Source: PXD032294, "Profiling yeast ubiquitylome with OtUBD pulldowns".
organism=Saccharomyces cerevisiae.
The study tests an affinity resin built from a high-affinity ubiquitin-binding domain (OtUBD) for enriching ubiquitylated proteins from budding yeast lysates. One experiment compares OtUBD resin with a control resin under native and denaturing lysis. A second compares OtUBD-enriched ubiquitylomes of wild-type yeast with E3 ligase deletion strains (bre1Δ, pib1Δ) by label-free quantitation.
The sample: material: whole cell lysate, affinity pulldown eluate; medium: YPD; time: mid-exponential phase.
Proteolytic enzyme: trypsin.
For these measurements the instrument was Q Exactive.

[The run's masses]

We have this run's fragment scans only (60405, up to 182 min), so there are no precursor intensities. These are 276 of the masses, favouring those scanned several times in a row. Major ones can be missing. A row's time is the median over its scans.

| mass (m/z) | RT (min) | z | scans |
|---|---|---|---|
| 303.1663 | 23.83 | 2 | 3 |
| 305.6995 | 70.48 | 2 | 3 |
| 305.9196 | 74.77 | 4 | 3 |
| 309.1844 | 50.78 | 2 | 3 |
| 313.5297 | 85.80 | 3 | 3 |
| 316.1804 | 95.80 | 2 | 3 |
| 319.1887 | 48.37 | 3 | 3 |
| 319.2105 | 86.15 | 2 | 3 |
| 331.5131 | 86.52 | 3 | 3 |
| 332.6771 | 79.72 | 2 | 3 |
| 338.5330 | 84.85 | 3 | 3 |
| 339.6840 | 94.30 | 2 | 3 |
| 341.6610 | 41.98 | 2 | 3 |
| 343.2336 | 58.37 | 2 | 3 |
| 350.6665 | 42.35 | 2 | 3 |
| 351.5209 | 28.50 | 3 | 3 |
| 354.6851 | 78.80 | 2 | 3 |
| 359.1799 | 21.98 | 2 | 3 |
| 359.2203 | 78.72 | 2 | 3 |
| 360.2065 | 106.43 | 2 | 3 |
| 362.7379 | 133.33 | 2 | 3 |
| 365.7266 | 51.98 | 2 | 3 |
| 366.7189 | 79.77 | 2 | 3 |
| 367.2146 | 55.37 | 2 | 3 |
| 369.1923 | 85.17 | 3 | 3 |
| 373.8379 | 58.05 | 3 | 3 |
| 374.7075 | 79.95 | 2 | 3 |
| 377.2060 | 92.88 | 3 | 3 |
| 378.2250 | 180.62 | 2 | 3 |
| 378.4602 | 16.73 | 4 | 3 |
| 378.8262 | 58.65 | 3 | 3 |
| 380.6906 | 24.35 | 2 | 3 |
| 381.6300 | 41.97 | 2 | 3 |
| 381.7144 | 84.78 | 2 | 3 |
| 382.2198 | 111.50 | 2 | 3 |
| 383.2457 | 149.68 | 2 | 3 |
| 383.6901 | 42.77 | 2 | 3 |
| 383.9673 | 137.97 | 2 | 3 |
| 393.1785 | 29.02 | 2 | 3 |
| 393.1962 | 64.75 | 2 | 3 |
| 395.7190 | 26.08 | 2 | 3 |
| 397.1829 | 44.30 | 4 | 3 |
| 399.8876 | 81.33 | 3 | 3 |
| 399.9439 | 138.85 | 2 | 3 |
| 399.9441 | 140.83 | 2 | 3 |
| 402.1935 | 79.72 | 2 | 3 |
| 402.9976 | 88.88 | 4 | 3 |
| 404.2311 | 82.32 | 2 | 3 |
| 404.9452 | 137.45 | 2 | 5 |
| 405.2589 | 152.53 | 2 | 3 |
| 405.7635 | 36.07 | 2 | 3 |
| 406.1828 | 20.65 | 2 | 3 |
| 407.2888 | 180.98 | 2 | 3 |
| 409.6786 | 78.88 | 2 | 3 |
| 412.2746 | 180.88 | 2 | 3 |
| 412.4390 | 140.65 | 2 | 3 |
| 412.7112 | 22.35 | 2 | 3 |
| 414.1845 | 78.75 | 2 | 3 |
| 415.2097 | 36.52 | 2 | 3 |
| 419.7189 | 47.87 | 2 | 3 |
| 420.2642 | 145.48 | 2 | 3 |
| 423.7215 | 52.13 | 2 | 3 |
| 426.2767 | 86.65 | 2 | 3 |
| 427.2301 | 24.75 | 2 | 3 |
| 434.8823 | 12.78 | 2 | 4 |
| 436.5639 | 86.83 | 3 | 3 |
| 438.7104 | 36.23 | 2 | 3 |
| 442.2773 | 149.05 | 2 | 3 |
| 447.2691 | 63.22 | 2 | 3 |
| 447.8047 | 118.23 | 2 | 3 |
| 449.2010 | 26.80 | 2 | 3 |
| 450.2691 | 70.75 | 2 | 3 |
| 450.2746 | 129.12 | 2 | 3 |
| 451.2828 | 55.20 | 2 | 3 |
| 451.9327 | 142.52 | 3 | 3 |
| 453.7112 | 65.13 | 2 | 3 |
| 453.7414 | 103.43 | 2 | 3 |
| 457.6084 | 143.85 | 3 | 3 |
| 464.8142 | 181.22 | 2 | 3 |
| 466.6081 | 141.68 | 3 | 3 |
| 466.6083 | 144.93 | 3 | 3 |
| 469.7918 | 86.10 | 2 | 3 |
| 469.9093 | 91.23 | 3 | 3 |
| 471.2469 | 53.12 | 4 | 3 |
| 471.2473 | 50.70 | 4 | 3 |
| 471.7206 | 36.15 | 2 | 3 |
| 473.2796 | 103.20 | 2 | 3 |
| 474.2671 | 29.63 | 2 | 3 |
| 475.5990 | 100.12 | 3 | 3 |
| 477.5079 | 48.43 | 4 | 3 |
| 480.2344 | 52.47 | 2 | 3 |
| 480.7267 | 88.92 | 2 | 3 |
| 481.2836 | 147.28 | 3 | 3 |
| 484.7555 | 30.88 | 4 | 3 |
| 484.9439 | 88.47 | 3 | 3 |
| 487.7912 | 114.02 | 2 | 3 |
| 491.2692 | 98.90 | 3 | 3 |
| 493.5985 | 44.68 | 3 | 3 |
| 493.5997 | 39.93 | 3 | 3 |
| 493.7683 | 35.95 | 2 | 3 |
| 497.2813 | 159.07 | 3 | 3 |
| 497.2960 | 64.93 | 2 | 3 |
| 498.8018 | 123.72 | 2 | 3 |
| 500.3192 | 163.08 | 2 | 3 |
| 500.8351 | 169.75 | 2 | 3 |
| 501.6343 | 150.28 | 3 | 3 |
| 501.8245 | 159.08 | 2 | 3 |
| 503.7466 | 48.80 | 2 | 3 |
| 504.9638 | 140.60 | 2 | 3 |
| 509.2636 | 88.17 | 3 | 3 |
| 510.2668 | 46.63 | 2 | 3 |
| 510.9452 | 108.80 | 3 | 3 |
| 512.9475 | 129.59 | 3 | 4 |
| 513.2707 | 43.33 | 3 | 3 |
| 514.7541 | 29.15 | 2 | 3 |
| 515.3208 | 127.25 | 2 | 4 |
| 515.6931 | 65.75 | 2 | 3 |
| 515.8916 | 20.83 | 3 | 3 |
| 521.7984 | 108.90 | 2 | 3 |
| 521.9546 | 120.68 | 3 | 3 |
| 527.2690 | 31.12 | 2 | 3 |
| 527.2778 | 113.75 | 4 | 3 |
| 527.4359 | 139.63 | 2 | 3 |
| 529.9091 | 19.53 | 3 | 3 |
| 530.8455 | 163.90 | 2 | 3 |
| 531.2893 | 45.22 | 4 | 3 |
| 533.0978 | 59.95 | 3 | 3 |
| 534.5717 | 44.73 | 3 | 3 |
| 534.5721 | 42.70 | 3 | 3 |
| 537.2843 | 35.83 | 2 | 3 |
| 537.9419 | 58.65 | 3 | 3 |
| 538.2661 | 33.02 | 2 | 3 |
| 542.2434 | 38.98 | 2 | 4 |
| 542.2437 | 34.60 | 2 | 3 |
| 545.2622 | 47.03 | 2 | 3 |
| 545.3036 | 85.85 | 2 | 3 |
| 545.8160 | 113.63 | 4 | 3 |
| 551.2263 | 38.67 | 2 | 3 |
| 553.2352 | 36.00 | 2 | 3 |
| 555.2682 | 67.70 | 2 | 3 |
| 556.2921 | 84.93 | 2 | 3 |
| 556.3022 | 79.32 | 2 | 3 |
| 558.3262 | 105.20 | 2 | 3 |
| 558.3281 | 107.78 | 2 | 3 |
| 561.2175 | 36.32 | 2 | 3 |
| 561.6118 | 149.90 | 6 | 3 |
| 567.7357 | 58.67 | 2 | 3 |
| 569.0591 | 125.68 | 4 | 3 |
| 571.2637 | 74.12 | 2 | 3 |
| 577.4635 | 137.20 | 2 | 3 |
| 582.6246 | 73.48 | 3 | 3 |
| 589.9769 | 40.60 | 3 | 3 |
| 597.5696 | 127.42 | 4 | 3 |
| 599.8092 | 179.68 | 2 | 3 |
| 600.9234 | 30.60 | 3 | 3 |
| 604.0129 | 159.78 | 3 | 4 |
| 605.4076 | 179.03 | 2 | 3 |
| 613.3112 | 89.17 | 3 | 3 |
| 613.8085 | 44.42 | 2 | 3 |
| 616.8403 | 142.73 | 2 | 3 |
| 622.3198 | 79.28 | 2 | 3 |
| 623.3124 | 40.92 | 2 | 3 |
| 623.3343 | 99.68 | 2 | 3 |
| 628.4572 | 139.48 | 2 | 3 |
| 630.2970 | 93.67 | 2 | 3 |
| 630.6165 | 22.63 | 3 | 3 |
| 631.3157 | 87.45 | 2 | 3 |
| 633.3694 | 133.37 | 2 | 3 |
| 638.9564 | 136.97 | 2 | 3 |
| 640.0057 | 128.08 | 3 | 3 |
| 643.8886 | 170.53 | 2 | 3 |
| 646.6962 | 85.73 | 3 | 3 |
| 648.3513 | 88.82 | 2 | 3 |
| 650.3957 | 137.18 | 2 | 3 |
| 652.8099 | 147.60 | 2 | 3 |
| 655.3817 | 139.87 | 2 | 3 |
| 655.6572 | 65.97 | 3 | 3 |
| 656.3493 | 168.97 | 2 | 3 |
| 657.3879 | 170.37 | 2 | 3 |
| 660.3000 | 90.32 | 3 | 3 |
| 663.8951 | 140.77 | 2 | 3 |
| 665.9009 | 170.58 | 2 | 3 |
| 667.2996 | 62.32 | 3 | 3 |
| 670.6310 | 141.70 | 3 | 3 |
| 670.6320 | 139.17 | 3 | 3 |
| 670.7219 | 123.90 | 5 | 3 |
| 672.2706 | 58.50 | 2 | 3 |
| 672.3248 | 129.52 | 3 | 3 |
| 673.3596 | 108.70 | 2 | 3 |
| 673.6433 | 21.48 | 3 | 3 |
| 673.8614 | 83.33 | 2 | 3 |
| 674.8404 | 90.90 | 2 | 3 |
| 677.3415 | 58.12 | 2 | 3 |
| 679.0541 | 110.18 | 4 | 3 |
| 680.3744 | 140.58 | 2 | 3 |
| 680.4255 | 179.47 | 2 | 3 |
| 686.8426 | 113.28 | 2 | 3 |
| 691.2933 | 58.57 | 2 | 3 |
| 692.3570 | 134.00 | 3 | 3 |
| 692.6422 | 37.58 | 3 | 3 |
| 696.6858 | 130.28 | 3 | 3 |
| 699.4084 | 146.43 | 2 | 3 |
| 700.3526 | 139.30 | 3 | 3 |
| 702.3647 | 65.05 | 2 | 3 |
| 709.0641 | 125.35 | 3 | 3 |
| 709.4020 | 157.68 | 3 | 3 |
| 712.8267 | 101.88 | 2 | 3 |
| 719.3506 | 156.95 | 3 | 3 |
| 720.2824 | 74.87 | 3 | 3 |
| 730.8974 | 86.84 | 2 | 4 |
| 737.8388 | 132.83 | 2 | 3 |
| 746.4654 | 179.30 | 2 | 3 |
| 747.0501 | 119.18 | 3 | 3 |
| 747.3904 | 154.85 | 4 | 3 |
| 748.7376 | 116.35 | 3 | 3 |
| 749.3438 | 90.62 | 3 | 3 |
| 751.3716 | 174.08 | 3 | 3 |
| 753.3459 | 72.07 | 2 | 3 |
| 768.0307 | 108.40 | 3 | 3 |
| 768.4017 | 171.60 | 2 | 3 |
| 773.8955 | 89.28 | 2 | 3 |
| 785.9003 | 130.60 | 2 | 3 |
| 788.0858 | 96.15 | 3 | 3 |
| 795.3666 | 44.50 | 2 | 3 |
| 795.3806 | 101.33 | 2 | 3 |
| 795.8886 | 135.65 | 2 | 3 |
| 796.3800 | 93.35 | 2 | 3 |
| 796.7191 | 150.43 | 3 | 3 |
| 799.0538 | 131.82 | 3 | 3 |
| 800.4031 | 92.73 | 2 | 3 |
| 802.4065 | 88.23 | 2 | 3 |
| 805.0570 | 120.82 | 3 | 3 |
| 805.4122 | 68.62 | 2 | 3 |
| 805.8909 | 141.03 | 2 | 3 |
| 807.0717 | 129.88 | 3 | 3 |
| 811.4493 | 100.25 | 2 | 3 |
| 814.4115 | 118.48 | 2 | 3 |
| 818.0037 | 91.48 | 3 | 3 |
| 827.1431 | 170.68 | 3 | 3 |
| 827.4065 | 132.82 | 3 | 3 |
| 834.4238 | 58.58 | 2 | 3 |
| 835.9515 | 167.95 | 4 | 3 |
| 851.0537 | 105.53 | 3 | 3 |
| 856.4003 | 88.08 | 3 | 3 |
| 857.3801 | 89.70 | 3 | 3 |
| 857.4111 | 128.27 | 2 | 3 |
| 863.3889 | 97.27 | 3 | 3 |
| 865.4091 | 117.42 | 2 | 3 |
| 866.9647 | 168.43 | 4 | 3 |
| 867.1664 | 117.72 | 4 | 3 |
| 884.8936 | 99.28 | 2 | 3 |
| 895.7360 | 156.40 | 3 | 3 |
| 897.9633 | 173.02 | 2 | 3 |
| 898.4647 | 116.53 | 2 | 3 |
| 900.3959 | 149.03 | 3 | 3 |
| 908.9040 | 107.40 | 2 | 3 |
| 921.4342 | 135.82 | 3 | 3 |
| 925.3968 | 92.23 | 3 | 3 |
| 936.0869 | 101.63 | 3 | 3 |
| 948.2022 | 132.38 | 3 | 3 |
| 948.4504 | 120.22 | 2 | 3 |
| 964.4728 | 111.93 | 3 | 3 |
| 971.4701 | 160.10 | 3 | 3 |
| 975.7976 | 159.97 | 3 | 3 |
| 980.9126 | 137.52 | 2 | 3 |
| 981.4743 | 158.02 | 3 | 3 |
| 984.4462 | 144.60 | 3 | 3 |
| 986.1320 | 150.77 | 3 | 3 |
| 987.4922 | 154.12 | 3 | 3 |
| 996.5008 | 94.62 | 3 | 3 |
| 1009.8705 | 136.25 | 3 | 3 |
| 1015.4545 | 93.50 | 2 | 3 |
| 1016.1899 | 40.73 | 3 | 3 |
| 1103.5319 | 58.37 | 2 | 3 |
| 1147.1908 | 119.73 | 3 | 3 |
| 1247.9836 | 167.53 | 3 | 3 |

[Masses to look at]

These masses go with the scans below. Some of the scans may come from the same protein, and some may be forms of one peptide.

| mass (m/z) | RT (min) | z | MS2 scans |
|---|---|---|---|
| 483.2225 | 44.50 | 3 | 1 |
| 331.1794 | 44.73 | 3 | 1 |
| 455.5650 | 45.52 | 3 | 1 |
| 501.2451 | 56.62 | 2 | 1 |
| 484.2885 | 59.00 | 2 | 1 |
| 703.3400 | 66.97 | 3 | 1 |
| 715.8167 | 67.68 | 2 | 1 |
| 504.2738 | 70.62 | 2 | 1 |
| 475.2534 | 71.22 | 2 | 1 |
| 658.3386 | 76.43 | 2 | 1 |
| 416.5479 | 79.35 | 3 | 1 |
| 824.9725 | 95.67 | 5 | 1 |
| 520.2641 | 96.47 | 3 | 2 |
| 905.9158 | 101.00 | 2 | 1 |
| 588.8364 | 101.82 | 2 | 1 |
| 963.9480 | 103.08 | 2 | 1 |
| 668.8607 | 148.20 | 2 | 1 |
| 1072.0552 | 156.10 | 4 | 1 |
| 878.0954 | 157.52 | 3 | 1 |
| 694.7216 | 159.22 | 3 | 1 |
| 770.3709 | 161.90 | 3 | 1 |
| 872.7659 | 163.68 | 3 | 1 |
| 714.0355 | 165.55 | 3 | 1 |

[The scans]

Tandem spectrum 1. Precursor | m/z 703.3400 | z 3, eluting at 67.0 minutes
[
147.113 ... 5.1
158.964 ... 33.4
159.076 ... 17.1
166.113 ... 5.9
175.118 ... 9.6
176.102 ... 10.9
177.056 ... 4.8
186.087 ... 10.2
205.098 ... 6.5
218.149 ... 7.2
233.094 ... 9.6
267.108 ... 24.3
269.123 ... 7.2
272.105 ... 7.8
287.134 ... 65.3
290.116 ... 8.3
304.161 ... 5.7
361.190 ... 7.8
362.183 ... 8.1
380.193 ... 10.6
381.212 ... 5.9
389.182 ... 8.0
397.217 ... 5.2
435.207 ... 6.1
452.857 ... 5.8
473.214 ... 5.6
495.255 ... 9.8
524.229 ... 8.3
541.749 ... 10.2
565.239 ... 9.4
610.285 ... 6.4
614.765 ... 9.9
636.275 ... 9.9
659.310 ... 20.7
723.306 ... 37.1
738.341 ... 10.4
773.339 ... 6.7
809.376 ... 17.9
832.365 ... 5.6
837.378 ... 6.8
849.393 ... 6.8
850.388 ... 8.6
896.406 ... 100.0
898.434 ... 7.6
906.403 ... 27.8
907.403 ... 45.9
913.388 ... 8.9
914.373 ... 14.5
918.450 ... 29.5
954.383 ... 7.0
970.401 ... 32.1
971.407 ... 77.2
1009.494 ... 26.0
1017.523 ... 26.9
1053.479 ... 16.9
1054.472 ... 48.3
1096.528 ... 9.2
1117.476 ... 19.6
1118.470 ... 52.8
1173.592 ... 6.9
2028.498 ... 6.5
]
Marked peaks: 147.113 [y(1)]; 218.149 [y(2)]; 381.212 [y(3)]; 495.255 [y(4)]; 610.285 [y(5)]; 738.341 [y(6)]; 809.376 [y(7)]; 896.406 [y(8)]; 1009.494 [y(9)]; 1096.528 [y(10)]; 267.108 [b(2)]; 380.193 [b(3)]; 898.434 [b(7)]; 362.183 [b(3)-H2O]; 541.749 [b(9)-NH3++]; 269.123 [SAQ-H2O internal]; 287.134 [SAQ internal]
Interpretation: HELKEFNNSISAQDNYAK
Certainty: 99%
Close rivals: -
Source protein: Golgi to ER traffic protein 1 (GET1, P53192)

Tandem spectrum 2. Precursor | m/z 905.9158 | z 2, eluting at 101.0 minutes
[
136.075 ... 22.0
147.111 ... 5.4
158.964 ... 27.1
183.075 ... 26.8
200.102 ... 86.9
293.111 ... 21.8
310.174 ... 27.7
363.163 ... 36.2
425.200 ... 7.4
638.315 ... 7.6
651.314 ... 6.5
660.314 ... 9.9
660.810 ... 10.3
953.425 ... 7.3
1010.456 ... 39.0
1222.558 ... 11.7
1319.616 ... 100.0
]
Marked peaks: 147.111 [y(1)]; 310.174 [y(2)]; 425.200 [y(3)]; 638.315 [y(5)]; 953.425 [y(7)]; 1222.558 [y(10)]; 1319.616 [y(11)]; 660.314 [y(11)++]; 200.102 [b(2)]; 363.163 [b(3)]; 651.314 [y(11)-H2O++]; 183.075 [b(2)-NH3]; 293.111 [YE internal]; 136.075 [Imm-Y]; 660.810 [y(11)++ 13C]
Interpretation: AQYEPPATWENVDYK
Certainty: 99%
Close rivals: -
Source protein: Dolichyl-diphosphooligosaccharide--protein glycosyltransferase subunit 1 (OST1, P41543)

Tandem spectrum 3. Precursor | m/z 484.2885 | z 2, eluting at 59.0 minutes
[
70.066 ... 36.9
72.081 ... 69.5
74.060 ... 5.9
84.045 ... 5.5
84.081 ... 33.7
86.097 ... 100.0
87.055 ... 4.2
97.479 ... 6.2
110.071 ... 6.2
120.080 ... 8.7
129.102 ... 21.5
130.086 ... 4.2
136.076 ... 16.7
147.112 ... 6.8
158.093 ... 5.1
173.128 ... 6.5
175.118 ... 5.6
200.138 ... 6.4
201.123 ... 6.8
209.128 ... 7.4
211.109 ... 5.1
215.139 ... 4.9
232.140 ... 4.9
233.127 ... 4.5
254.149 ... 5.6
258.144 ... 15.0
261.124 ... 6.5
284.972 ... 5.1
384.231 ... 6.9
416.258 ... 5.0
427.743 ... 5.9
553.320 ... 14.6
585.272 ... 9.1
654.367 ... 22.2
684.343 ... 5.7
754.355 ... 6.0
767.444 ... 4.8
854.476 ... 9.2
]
Marked peaks: 175.118 [y(1)]; 416.258 [y(3)]; 553.320 [y(4)]; 654.367 [y(5)]; 767.444 [y(6)]; 384.231 [y(6)++]; 854.476 [y(7)]; 427.743 [y(7)++]; 201.123 [b(2)]; 158.093 [y(1)-NH3]; 173.128 [a(2)]; 74.060 [Imm-T]; 84.045 [Imm-Q-NH3]; 86.097 [Imm-L/I]; 110.071 [Imm-H]
Interpretation: LSLTHQLR
Certainty: 99%
Close rivals: -
Source protein: Rho-GTPase-activating protein RGD2 (RGD2, P43556)

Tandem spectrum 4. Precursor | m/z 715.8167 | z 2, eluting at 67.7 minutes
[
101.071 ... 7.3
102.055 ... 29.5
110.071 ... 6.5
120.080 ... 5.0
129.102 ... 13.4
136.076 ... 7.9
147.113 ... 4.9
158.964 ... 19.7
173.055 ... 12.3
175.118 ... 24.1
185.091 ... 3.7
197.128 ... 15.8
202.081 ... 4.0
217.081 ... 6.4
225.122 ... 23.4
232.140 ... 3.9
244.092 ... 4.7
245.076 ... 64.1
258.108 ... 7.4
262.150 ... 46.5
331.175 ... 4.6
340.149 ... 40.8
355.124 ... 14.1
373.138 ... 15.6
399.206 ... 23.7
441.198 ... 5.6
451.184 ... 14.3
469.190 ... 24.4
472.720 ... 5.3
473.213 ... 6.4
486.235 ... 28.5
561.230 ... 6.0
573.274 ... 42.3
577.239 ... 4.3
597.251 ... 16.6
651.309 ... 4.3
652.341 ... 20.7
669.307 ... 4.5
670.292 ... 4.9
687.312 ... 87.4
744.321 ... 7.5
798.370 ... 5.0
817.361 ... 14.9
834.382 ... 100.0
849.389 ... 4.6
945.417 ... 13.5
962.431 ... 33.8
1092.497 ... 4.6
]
Marked peaks: 175.118 [y(1)]; 262.150 [y(2)]; 399.206 [y(3)]; 486.235 [y(4)]; 573.274 [y(5)]; 687.312 [y(6)]; 834.382 [y(7)]; 962.431 [y(8)]; 225.122 [b(2)]; 340.149 [b(3)]; 469.190 [b(4)]; 597.251 [b(5)]; 744.321 [b(6)]; 669.307 [y(6)-H2O]; 670.292 [y(6)-NH3]; 817.361 [y(7)-NH3]; 945.417 [y(8)-NH3]; 472.720 [y(8)-H2O++]; 473.213 [y(8)-NH3++]; 451.184 [b(4)-H2O]; 197.128 [a(2)]; 441.198 [a(4)]; 202.081 [NS internal]; 217.081 [DE-CO internal]; 245.076 [DE internal]; 258.108 [EQ internal]; 101.071 [Imm-Q]; 102.055 [Imm-E]; 110.071 [Imm-H]; 120.080 [Imm-F]
Interpretation: [-17.0265]-QLDEQFNSSHSR
Certainty: 99%
Close rivals: -
Source protein: Ubiquitin-binding protein CUE5 (CUE5, Q08412)

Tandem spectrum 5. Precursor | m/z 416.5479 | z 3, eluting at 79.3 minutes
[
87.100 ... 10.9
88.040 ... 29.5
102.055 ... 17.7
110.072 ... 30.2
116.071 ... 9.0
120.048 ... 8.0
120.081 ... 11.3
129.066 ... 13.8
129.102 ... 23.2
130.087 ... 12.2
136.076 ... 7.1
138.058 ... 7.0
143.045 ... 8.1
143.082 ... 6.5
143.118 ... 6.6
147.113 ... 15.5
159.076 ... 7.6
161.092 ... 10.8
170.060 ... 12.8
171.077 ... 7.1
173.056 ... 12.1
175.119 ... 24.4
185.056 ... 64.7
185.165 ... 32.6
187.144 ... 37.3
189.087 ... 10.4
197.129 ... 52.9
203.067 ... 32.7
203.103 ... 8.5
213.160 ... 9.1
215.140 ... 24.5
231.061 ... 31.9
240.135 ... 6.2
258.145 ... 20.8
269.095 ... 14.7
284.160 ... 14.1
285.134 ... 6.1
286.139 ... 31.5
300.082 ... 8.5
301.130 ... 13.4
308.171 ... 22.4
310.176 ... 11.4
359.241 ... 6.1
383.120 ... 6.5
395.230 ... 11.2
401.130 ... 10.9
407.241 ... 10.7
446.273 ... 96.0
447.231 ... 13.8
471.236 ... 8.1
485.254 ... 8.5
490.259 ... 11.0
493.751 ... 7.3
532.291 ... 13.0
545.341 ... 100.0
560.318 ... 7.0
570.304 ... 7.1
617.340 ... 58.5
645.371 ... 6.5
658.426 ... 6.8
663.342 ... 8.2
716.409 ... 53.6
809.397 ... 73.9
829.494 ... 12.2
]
Marked peaks: 147.113 [y(1)]; 310.176 [y(2)]; 447.231 [y(3)]; 560.318 [y(4)]; 617.340 [y(5)]; 716.409 [y(6)]; 829.494 [y(7)]; 231.061 [b(2)]; 129.102 [y(1)-H2O]; 130.087 [y(1)-NH3]; 300.082 [b(3)-H2O]; 401.130 [b(4)-H2O]; 88.040 [a(1)]; 203.067 [a(2)]; 308.171 [GLH internal]; 407.241 [VGLH internal]; 471.236 [GLHY internal]; 110.072 [Imm-H]; 136.076 [Imm-Y]
Interpretation: DDSTIVGLHYK
Certainty: 99%
Close rivals: -
Source protein: Casein kinase I homolog 2 (YCK2, P23292) (or a close relative)

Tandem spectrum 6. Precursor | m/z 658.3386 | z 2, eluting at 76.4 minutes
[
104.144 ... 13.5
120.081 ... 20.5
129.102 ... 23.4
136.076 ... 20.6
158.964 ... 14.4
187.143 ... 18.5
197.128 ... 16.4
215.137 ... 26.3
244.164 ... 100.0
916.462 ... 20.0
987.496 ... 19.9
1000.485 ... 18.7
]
Marked peaks: 244.164 [y(2)]; 916.462 [y(8)]; 987.496 [y(9)]; 215.137 [b(2)]; 129.102 [y(1)-H2O]; 197.128 [b(2)-H2O]; 187.143 [a(2)]
Interpretation: LTNAEDEISVPK
Certainty: 90%
Close rivals: -
Source protein: Transcription factor tau 138 kDa subunit (TFC3, P34111)

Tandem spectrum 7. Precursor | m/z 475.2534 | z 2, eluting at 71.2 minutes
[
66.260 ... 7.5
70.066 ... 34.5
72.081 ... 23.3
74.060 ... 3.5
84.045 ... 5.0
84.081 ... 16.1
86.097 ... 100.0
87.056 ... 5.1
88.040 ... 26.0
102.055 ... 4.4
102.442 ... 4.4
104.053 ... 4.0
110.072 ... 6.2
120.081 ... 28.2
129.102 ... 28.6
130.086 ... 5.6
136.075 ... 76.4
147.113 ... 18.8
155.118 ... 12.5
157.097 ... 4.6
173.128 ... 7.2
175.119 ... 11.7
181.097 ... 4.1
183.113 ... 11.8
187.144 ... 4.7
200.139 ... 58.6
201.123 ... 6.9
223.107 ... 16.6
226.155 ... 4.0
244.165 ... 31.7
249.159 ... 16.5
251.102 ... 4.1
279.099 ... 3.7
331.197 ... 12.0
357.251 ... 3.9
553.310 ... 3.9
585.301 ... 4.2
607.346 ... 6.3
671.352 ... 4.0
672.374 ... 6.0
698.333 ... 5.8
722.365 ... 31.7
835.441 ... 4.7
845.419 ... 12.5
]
Marked peaks: 147.113 [y(1)]; 244.165 [y(2)]; 331.197 [y(3)]; 607.346 [y(5)]; 722.365 [y(6)]; 129.102 [y(1)-H2O]; 130.086 [y(1)-NH3]; 226.155 [y(2)-H2O]; 87.056 [a(1)]; 200.139 [a(2)]; 173.128 [LS-CO internal]; 183.113 [LS-H2O internal]; 201.123 [LS internal]; 251.102 [DY-CO internal]; 279.099 [DY internal]; 70.066 [Imm-P]; 84.081 [Imm-K-NH3]; 86.097 [Imm-L/I]; 88.040 [Imm-D]; 136.075 [Imm-Y]
Interpretation: NIDYLSPK
Certainty: 99%
Close rivals: -
Source protein: Origin recognition complex subunit 5 (ORC5, P50874)

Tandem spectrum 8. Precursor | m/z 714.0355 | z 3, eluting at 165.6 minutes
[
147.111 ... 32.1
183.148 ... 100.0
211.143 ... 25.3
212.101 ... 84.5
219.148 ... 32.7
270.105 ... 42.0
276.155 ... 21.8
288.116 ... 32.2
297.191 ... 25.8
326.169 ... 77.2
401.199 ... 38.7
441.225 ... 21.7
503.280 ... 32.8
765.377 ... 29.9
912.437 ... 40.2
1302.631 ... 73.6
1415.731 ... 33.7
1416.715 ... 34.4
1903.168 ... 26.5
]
Marked peaks: 147.111 [y(1)]; 276.155 [y(2)]; 503.280 [y(4)]; 765.377 [y(6)]; 912.437 [y(7)]; 1302.631 [y(10)]; 1415.731 [y(11)]; 212.101 [b(3)]; 183.148 [PL-CO internal]; 211.143 [PL internal]; 288.116 [DTA internal]; 326.169 [PLD internal]; 401.199 [LDTA internal]
Interpretation: GGPLDTAILFDKFFDNIEK
Certainty: 90%
Close rivals: -
Source protein: Carbamoyl phosphate synthase arginine-specific small chain (CPA1, P07258)

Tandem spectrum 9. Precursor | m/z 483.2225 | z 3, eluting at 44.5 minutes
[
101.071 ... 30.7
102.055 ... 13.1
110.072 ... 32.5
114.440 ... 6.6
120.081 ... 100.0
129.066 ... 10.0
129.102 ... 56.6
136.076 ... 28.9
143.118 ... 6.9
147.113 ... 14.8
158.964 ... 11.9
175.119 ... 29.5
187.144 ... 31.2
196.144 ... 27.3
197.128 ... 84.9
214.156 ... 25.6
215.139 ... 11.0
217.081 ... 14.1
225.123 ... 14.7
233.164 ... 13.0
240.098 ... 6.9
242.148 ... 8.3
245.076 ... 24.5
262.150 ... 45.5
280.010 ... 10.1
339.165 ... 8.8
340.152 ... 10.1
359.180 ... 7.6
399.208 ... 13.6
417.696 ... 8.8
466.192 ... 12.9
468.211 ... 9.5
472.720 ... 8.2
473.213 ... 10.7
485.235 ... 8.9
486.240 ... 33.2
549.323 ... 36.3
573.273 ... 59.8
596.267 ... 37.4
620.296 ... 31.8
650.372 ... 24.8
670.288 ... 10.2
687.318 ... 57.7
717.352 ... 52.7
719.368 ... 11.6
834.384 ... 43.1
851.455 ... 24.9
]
Compared with scan 4, this peptide measures about 17.03 Da heavier. The peaks in common include that scan's y(1), y(2), y(3), y(4), y(5), y(6) and y(7). Shifted by that mass: scan 4's b(2) to 242.148.
Marked peaks: 175.119 [y(1)]; 262.150 [y(2)]; 399.208 [y(3)]; 486.240 [y(4)]; 573.273 [y(5)]; 687.318 [y(6)]; 834.384 [y(7)]; 417.696 [y(7)++]; 242.148 [b(2)]; 670.288 [y(6)-NH3]; 472.720 [y(8)-H2O++]; 473.213 [y(8)-NH3++]; 225.123 [b(2)-NH3]; 339.165 [b(3)-H2O]; 340.152 [b(3)-NH3]; 468.211 [b(4)-H2O]; 596.267 [b(5)-H2O]; 101.071 [a(1)]; 214.156 [a(2)]; 217.081 [DE-CO internal]; 245.076 [DE internal]; 102.055 [Imm-E]; 110.072 [Imm-H]; 120.081 [Imm-F]
Interpretation: QLDEQFNSSHSR
Certainty: 99%
Close rivals: -
Source protein: Ubiquitin-binding protein CUE5 (CUE5, Q08412)

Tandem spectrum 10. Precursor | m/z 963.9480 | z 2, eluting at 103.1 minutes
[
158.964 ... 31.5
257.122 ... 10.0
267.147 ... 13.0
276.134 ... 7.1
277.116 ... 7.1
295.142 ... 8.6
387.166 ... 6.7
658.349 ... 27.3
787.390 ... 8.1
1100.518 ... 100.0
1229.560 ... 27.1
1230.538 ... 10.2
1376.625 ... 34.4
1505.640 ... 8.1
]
Marked peaks: 658.349 [y(6)]; 787.390 [y(7)]; 1100.518 [y(10)]; 1229.560 [y(11)]; 1376.625 [y(12)]; 295.142 [b(2)]; 267.147 [a(2)]; 257.122 [QQ internal]; 276.134 [FQ internal]; 277.116 [FE internal]
Interpretation: FFQQFEPSEEPTSPTR
Certainty: 90%
Close rivals: -
Source protein: Factor interacting with REF2 (FIR1, P40020)

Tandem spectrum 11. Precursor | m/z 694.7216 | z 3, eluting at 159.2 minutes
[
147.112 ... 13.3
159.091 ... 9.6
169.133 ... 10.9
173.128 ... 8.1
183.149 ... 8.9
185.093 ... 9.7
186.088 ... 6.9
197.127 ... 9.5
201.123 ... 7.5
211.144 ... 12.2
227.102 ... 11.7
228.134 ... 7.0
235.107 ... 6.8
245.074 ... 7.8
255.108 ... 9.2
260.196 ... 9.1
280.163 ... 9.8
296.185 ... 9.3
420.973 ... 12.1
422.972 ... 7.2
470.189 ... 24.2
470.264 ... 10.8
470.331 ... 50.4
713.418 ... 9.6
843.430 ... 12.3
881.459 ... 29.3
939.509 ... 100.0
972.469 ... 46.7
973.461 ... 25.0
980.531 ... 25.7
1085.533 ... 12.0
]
Marked peaks: 147.112 [y(1)]; 260.196 [y(2)]; 470.331 [y(4)]; 713.418 [y(6)]; 939.509 [y(8)]; 470.264 [y(8)++]; 186.088 [b(2)]; 255.108 [b(3)-H2O]; 470.189 [PEQD internal]
Interpretation: ANSLAYLPSILPEQDPLLK
Certainty: 90%
Close rivals: -
Source protein: Serine/threonine-protein kinase PSK1 (PSK1, P31374)

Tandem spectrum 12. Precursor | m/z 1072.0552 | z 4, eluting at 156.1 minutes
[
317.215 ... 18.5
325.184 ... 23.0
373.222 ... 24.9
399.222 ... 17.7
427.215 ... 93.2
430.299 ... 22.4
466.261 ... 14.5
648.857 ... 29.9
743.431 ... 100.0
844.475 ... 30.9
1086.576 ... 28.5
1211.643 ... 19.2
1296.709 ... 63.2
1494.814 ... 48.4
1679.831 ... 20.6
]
Marked peaks: 317.215 [y(3)]; 430.299 [y(4)]; 743.431 [y(7)]; 844.475 [y(8)]; 1086.576 [y(10)]; 1296.709 [y(12)]; 648.857 [y(12)++]; 1494.814 [y(14)]; 466.261 [b(5)-H2O]; 325.184 [PLN internal]; 373.222 [PFK internal]; 399.222 [DLIG internal]; 427.215 [PSIE internal]
Interpretation: SVPSIEPFKPLSSFNSFGQEIQNKEPTPLNQTPTDLIGK
Certainty: 60%
Close rivals: -
Source protein: Factor interacting with REF2 (FIR1, P40020), if the peptide is right

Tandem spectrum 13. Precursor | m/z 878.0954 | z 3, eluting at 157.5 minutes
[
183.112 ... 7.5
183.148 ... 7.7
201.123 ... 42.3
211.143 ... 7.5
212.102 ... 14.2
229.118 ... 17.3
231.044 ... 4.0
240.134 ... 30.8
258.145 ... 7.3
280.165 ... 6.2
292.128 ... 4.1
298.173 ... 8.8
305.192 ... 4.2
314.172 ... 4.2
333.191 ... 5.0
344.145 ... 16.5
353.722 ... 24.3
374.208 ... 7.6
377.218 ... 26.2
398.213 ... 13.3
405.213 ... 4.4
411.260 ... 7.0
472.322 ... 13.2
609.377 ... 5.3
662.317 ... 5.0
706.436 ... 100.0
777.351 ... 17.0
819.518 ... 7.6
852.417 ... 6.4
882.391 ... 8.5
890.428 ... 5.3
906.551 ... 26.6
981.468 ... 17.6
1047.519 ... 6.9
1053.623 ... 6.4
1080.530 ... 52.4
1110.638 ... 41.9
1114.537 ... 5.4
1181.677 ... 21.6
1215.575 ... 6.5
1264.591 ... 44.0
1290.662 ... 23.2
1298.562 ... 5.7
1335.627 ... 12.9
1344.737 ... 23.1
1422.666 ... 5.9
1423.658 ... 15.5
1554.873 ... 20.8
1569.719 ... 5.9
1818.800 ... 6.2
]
Marked peaks: 398.213 [y(3)]; 662.317 [y(5)]; 777.351 [y(6)]; 890.428 [y(7)]; 1264.591 [y(10)]; 1335.627 [y(11)]; 1422.666 [y(12)]; 1569.719 [y(13)]; 1114.537 [y(19)++]; 201.123 [b(2)]; 258.145 [b(3)]; 405.213 [b(4)]; 183.112 [b(2)-H2O]; 240.134 [b(3)-H2O]; 377.218 [a(4)]; 280.165 [PSL-H2O internal]; 298.173 [PSL internal]; 411.260 [PSLI internal]
Interpretation: VTGFPSLITM[+15.9949]FSAPNYLDTYHNK
Certainty: 99%
Close rivals: -
Source protein: Serine/threonine-protein phosphatase 2B catalytic subunit A1 (CNA1, P23287)

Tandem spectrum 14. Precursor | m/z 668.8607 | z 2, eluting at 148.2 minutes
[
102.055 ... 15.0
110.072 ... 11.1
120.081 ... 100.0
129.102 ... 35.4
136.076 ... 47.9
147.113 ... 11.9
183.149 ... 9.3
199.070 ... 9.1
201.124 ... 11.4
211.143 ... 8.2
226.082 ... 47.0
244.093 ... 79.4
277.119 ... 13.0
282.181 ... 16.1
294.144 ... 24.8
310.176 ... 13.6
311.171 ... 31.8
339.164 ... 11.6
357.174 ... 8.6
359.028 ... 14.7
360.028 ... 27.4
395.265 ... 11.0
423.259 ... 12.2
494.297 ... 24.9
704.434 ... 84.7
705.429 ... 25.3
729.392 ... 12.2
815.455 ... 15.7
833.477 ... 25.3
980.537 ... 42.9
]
Marked peaks: 147.113 [y(1)]; 310.176 [y(2)]; 423.259 [y(3)]; 494.297 [y(4)]; 704.434 [y(6)]; 833.477 [y(7)]; 980.537 [y(8)]; 244.093 [b(2)]; 357.174 [b(3)]; 129.102 [y(1)-H2O]; 226.082 [b(2)-H2O]; 339.164 [b(3)-H2O]; 102.055 [a(1)]; 183.149 [PL-CO internal]; 211.143 [PL internal]; 277.119 [FE internal]; 282.181 [PLA internal]; 395.265 [PLAL internal]; 120.081 [Imm-F]; 136.076 [Imm-Y]
Interpretation: ENIFEPLALYK
Certainty: 99%
Close rivals: -
Source protein: Origin recognition complex subunit 5 (ORC5, P50874)

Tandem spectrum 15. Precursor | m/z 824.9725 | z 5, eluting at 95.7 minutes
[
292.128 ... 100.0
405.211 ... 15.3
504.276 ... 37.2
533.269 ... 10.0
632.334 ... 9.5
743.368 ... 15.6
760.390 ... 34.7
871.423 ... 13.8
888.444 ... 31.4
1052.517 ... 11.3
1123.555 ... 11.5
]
Marked peaks: 504.276 [y(4)]; 632.334 [y(5)]; 760.390 [y(6)]; 888.444 [y(7)]; 292.128 [b(2)]; 405.211 [b(3)]; 533.269 [b(4)]; 743.368 [y(6)-NH3]; 871.423 [y(7)-NH3]
Interpretation: YQLQPDDSHYDEEREASKLDPTSYEAYQQQTQQK picked at isotope +2
Certainty: 50%
Close rivals: YQLQ[+0.9840]PDDSHYDEEREASKLDPTSYEAYQQQTQQK picked at isotope +1 (prob. 5%)
A deamidated peptide is hard to tell from a heavier isotope of the unmodified one.
Source protein: Casein kinase I homolog 2 (YCK2, P23292), if the peptide is right

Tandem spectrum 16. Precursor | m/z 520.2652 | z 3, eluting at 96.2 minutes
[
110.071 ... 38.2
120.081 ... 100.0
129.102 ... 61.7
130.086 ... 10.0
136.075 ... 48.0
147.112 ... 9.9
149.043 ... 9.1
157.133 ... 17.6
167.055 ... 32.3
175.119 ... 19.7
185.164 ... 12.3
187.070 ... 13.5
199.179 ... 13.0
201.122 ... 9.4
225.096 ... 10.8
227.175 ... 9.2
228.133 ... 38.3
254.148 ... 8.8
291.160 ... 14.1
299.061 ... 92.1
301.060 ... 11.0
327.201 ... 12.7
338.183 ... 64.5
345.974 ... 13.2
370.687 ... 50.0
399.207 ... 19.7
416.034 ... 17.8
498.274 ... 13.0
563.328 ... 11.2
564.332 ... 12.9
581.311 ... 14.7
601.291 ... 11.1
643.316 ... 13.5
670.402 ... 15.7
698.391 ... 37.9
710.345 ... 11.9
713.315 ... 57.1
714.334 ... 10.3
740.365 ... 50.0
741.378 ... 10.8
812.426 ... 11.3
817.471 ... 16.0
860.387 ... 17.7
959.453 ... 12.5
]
Marked peaks: 175.119 [y(1)]; 338.183 [y(2)]; 713.315 [y(5)]; 860.387 [y(6)]; 959.453 [y(7)]; 399.207 [b(4)]; 498.274 [b(5)]; 698.391 [b(7)]; 581.311 [b(6)-H2O]; 291.160 [b(6)-H2O++]; 120.081 [Imm-F]; 136.075 [Imm-Y]
Interpretation: RGANVTVFPYDYR picked at isotope +1
Certainty: 99%
Close rivals: -
Source protein: Carbamoyl phosphate synthase arginine-specific small chain (CPA1, P07258)

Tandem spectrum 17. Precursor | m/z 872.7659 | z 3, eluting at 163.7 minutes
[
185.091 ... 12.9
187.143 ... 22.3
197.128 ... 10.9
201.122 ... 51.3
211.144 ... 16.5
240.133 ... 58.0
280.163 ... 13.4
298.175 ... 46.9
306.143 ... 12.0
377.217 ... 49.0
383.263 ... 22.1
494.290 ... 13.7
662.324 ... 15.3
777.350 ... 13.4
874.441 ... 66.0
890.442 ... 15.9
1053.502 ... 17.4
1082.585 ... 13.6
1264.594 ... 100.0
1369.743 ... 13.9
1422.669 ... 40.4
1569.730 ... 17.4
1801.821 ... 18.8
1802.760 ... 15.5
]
Against scan 13, the neutral mass is about 15.99 Da lighter. Shared peaks include scan 13's b(2), y(5), y(6), y(7), y(10), y(12) and y(13).
Marked peaks: 662.324 [y(5)]; 777.350 [y(6)]; 890.442 [y(7)]; 1053.502 [y(8)]; 1264.594 [y(10)]; 1422.669 [y(12)]; 1569.730 [y(13)]; 1801.821 [y(15)]; 201.122 [b(2)]; 240.133 [b(3)-H2O]; 185.091 [PS internal]; 280.163 [PSL-H2O internal]; 298.175 [PSL internal]; 306.143 [TGF internal]
Interpretation: VTGFPSLITMFSAPNYLDTYHNK
Certainty: 90%
Close rivals: -
Source protein: Serine/threonine-protein phosphatase 2B catalytic subunit A1 (CNA1, P23287)

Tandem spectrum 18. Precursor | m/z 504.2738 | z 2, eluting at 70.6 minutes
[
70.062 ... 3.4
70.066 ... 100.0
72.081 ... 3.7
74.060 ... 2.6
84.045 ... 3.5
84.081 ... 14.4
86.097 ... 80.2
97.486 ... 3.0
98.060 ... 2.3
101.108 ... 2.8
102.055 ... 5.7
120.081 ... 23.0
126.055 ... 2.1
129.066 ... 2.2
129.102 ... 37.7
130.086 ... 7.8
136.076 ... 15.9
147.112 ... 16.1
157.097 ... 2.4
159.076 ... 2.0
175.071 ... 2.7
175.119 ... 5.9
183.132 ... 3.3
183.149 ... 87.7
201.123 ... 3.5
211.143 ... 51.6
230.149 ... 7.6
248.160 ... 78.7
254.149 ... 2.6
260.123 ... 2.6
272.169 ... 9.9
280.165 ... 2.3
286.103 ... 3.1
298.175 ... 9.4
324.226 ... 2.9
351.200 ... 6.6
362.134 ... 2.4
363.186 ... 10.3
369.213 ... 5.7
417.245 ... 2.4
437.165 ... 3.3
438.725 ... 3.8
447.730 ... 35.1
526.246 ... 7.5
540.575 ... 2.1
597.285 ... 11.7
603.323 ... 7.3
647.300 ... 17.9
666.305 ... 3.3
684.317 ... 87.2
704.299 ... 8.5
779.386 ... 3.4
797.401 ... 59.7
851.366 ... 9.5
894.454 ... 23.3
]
Marked peaks: 147.112 [y(1)]; 248.160 [y(2)]; 363.186 [y(3)]; 526.246 [y(4)]; 597.285 [y(5)]; 684.317 [y(6)]; 797.401 [y(7)]; 894.454 [y(8)]; 447.730 [y(8)++]; 211.143 [b(2)]; 324.226 [b(3)]; 129.102 [y(1)-H2O]; 130.086 [y(1)-NH3]; 230.149 [y(2)-H2O]; 666.305 [y(6)-H2O]; 779.386 [y(7)-H2O]; 438.725 [y(8)-H2O++]; 183.149 [a(2)]; 159.076 [SA internal]; 201.123 [LS internal]; 280.165 [PLS-H2O internal]; 298.175 [PLS internal]; 369.213 [PLSA internal]; 437.165 [SAYD internal]; 647.300 [PLSAYD internal]; 70.066 [Imm-P]; 74.060 [Imm-T]; 84.081 [Imm-K-NH3]; 86.097 [Imm-L/I]; 101.108 [Imm-K]; 136.076 [Imm-Y]
Interpretation: LPLSAYDTK
Certainty: 99%
Close rivals: -
Source protein: Dolichyl-diphosphooligosaccharide--protein glycosyltransferase subunit 1 (OST1, P41543)

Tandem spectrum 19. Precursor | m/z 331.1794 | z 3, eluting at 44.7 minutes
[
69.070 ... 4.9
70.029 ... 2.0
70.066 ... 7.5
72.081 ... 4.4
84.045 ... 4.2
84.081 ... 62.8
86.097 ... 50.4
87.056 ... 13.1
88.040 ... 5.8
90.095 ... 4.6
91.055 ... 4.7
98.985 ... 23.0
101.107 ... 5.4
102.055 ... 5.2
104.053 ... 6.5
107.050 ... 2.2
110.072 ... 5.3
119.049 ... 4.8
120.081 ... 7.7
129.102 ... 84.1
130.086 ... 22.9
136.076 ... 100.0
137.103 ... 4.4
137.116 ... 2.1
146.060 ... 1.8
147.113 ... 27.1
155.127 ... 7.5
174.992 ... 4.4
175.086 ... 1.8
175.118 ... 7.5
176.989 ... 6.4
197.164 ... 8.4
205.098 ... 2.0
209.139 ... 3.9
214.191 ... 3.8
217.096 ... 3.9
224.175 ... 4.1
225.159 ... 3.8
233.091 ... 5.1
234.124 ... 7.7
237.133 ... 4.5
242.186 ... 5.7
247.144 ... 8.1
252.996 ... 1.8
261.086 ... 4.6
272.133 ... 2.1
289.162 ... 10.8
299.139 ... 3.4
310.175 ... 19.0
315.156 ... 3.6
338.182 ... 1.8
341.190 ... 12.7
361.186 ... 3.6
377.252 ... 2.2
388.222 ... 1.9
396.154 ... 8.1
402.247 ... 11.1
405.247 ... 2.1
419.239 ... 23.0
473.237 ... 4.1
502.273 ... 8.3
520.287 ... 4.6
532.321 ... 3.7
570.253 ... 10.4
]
Marked peaks: 147.113 [y(1)]; 310.175 [y(2)]; 473.237 [y(3)]; 242.186 [b(2)]; 405.247 [b(3)]; 129.102 [y(1)-H2O]; 130.086 [y(1)-NH3]; 570.253 [y(4)-NH3]; 224.175 [b(2)-H2O]; 225.159 [b(2)-NH3]; 388.222 [b(3)-NH3]; 101.107 [a(1)]; 214.191 [a(2)]; 377.252 [a(3)]; 84.081 [Imm-K-NH3]; 86.097 [Imm-L/I]; 87.056 [Imm-N]; 136.076 [Imm-Y]
Interpretation: KIYNYYK
Certainty: 99%
Close rivals: -
Source protein: Transaldolase (TAL1, P15019)

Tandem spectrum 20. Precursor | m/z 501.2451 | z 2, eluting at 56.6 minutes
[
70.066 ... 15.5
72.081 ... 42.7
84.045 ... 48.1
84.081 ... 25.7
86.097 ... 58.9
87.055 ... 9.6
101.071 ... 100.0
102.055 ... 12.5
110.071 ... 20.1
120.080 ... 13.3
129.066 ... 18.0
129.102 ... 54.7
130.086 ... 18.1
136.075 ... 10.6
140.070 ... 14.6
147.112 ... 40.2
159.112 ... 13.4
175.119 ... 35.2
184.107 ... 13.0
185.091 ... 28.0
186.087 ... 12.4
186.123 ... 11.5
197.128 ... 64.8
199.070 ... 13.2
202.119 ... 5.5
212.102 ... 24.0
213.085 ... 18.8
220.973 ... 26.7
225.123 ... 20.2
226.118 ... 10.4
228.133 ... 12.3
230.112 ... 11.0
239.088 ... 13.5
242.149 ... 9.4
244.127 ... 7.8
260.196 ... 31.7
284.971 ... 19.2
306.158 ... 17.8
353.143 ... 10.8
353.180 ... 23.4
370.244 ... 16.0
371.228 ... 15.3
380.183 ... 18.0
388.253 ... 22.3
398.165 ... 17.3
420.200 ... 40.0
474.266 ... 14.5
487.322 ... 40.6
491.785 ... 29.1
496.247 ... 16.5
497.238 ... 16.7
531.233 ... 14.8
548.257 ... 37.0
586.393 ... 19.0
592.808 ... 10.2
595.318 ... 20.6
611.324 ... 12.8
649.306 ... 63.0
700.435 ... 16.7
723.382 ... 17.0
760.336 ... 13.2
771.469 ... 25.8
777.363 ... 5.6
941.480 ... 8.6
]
Marked peaks: 175.119 [y(1)]; 306.158 [y(2)]; 420.200 [y(3)]; 548.257 [y(4)]; 649.306 [y(5)]; 777.363 [y(6)]; 225.123 [b(2)]; 353.180 [b(3)]; 531.233 [y(4)-NH3]; 760.336 [y(6)-NH3]; 380.183 [y(6)-H2O++]; 84.045 [a(1)]; 197.128 [a(2)]; 86.097 [Imm-L/I]; 87.055 [Imm-N]; 101.071 [Imm-Q]
Interpretation: [-17.0265]-QIQTQNMR
Certainty: 99%
Close rivals: -
Source protein: Dolichyl-diphosphooligosaccharide--protein glycosyltransferase subunit 1 (OST1, P41543)
Probable co-eluting peptide: QTANVVQLK (2+), giving 147.112 [y(1)]; 230.112 [b(2)]; 260.196 [y(2)]; 388.253 [y(3)]; 487.322 [y(4)]; 586.393 [y(5)]; 700.435 [y(6)]; 771.469 [y(7)]

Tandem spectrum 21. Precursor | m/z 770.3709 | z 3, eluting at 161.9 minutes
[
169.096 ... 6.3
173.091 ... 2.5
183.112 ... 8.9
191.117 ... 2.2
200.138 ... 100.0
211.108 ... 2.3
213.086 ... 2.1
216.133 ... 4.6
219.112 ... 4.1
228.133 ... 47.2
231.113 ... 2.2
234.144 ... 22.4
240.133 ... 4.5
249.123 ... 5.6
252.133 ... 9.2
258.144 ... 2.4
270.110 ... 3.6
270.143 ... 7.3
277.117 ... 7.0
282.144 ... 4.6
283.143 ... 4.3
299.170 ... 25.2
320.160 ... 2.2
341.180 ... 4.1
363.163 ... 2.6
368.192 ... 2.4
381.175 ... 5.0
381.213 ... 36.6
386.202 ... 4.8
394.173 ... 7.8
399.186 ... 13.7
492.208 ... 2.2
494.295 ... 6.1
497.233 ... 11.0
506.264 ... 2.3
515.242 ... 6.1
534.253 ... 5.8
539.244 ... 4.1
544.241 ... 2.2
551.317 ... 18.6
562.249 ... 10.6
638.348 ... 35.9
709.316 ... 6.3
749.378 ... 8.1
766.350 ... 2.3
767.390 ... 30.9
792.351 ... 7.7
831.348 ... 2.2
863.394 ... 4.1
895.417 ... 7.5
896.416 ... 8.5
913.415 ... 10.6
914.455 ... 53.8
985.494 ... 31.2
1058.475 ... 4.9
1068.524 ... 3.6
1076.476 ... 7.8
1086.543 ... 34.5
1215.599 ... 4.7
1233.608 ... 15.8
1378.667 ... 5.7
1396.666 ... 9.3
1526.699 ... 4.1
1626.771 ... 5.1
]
Marked peaks: 234.144 [y(2)]; 381.213 [y(3)]; 494.295 [y(4)]; 551.317 [y(5)]; 638.348 [y(6)]; 767.390 [y(7)]; 914.455 [y(8)]; 985.494 [y(9)]; 1086.543 [y(10)]; 1233.608 [y(11)]; 1396.666 [y(12)]; 1626.771 [y(14)]; 228.133 [b(2)]; 299.170 [b(3)]; 386.202 [b(4)]; 515.242 [b(5)]; 913.415 [b(9)]; 1076.476 [b(10)]; 216.133 [y(2)-H2O]; 749.378 [y(7)-H2O]; 1068.524 [y(10)-H2O]; 1215.599 [y(11)-H2O]; 1378.667 [y(12)-H2O]; 211.108 [b(2)-NH3]; 282.144 [b(3)-NH3]; 368.192 [b(4)-H2O]; 497.233 [b(5)-H2O]; 895.417 [b(9)-H2O]; 1058.475 [b(10)-H2O]; 200.138 [a(2)]; 169.096 [PA internal]; 173.091 [AT internal]; 191.117 [AF-CO internal]; 219.112 [AF internal]; 231.113 [FT-H2O internal]; 240.133 [SGI-H2O internal]; 249.123 [FT internal]; 252.133 [PAT-H2O internal]; 258.144 [SGI internal]; 270.143 [PAT internal]; 277.117 [FE internal]; 320.160 [FTA internal]; 399.186 [EPAT internal]; 562.249 [PATEY internal]; 709.316 [PATEYF internal]; 896.416 [b(9)-H2O 13C]
Interpretation: NIASEPATEYFTAFESGIFSK
Certainty: 99%
Close rivals: -
Source protein: Dolichyl-diphosphooligosaccharide--protein glycosyltransferase subunit 1 (OST1, P41543)

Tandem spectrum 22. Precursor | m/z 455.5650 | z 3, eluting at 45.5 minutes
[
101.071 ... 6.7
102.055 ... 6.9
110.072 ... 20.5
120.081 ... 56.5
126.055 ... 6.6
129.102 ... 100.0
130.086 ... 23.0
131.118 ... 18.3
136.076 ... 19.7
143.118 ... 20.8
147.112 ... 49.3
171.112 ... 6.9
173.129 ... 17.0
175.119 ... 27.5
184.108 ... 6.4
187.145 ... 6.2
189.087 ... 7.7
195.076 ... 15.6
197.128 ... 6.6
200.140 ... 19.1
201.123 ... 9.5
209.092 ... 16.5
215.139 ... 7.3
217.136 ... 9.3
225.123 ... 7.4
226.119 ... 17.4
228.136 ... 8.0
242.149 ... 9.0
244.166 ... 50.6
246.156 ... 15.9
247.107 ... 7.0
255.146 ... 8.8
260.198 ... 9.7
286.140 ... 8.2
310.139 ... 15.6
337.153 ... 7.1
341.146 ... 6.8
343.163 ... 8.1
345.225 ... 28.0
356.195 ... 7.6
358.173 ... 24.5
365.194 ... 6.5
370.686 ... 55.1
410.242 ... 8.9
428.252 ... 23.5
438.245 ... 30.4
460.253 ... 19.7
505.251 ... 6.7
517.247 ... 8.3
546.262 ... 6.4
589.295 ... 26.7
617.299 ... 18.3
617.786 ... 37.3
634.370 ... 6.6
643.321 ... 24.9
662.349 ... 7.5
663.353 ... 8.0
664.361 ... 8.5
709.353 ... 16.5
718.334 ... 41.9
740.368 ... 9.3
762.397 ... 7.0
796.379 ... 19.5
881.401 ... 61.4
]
Marked peaks: 175.119 [y(1)]; 246.156 [y(2)]; 345.225 [y(3)]; 460.253 [y(4)]; 589.295 [y(5)]; 718.334 [y(6)]; 881.401 [y(7)]; 505.251 [y(8)++]; 242.149 [b(2)]; 356.195 [b(3)]; 617.299 [y(10)-H2O++]; 617.786 [y(10)-NH3++]; 225.123 [b(2)-NH3]; 286.140 [DVA internal]; 101.071 [Imm-Q]; 102.055 [Imm-E]; 136.076 [Imm-Y]
Interpretation: IQNKYEEDVAR
Certainty: 99%
Close rivals: -
Source protein: Rho-GTPase-activating protein RGD2 (RGD2, P43556)

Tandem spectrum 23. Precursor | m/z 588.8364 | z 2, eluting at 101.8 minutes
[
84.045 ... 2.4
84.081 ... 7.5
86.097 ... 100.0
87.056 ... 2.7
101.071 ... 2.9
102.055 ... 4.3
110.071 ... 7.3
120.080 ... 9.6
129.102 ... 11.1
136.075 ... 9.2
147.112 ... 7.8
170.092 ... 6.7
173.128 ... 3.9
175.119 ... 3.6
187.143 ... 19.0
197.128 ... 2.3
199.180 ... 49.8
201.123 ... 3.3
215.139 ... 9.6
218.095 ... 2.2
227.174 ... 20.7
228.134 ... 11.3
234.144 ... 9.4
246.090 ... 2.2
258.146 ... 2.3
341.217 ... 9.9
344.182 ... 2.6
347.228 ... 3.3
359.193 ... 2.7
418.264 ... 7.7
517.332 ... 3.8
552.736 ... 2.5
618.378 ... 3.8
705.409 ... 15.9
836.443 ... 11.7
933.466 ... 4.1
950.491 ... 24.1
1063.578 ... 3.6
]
Marked peaks: 147.112 [y(1)]; 234.144 [y(2)]; 347.228 [y(3)]; 418.264 [y(4)]; 517.332 [y(5)]; 618.378 [y(6)]; 705.409 [y(7)]; 836.443 [y(8)]; 950.491 [y(9)]; 1063.578 [y(10)]; 227.174 [b(2)]; 341.217 [b(3)]; 129.102 [y(1)-H2O]; 933.466 [y(9)-NH3]; 199.180 [a(2)]; 173.128 [TV-CO internal]; 201.123 [TV internal]; 218.095 [NM-CO internal]; 228.134 [LN internal]; 246.090 [NM internal]; 359.193 [STVA internal]; 84.081 [Imm-K-NH3]; 86.097 [Imm-L/I]; 87.056 [Imm-N]
Interpretation: ILNMSTVALSK
Certainty: 99%
Close rivals: -
Source protein: Serine/threonine-protein phosphatase 2B catalytic subunit A1 (CNA1, P23287)

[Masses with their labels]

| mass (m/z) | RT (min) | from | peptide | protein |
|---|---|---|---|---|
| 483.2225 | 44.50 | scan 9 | QLDEQFNSSHSR | CUE5 |
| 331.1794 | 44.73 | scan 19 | KIYNYYK | TAL1 |
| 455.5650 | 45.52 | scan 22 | IQNKYEEDVAR | RGD2 |
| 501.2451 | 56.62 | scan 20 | [-17.0265]-QIQTQNMR | OST1 |
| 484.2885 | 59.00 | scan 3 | LSLTHQLR | RGD2 |
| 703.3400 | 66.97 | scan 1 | HELKEFNNSISAQDNYAK | GET1 |
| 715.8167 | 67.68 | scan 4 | [-17.0265]-QLDEQFNSSHSR | CUE5 |
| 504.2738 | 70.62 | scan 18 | LPLSAYDTK | OST1 |
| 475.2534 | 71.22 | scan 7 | NIDYLSPK | ORC5 |
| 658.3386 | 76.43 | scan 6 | LTNAEDEISVPK | TFC3 |
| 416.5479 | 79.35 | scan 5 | DDSTIVGLHYK | YCK2 (or a close relative) |
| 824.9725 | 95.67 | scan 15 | YQLQPDDSHYDEEREASKLDPTSYEAYQQQTQQK picked at isotope +2 (uncertain) | YCK2, if the peptide is right |
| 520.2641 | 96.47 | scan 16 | RGANVTVFPYDYR picked at isotope +1 | CPA1 |
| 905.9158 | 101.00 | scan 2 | AQYEPPATWENVDYK | OST1 |
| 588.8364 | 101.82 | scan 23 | ILNMSTVALSK | CNA1 |
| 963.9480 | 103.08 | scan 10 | FFQQFEPSEEPTSPTR | FIR1 |
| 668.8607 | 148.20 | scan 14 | ENIFEPLALYK | ORC5 |
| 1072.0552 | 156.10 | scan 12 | SVPSIEPFKPLSSFNSFGQEIQNKEPTPLNQTPTDLIGK (uncertain) | FIR1, if the peptide is right |
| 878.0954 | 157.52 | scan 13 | VTGFPSLITM[+15.9949]FSAPNYLDTYHNK | CNA1 |
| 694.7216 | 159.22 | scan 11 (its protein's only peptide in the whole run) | ANSLAYLPSILPEQDPLLK | PSK1 (rests on one peptide) |
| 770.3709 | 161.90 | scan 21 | NIASEPATEYFTAFESGIFSK | OST1 |
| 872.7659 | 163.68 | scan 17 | VTGFPSLITMFSAPNYLDTYHNK | CNA1 |
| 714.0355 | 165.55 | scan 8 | GGPLDTAILFDKFFDNIEK | CPA1 |

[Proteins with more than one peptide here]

- Scans 2, 18, 20 and 21: 4 peptides of Dolichyl-diphosphooligosaccharide--protein glycosyltransferase subunit 1 (OST1, P41543). These scans cover residues 23-37, 57-77, 163-171 and 276-283 of its 476 residues.
- Scans 3 and 22: 2 peptides of Rho-GTPase-activating protein RGD2 (RGD2, P43556). These scans cover residues 176-186 and 522-529 of its 714 residues.
- Scans 7 and 14: 2 peptides of Origin recognition complex subunit 5 (ORC5, P50874). These scans cover residues 276-286 and 440-447 of its 479 residues.
- Scans 8 and 16: 2 peptides of Carbamoyl phosphate synthase arginine-specific small chain (CPA1, P07258). These scans cover residues 204-216 and 354-372 of its 411 residues.
- Scans 13, 17 and 23: 2 peptides of Serine/threonine-protein phosphatase 2B catalytic subunit A1 (CNA1, P23287). These scans cover residues 93-103 and 332-354 of its 553 residues.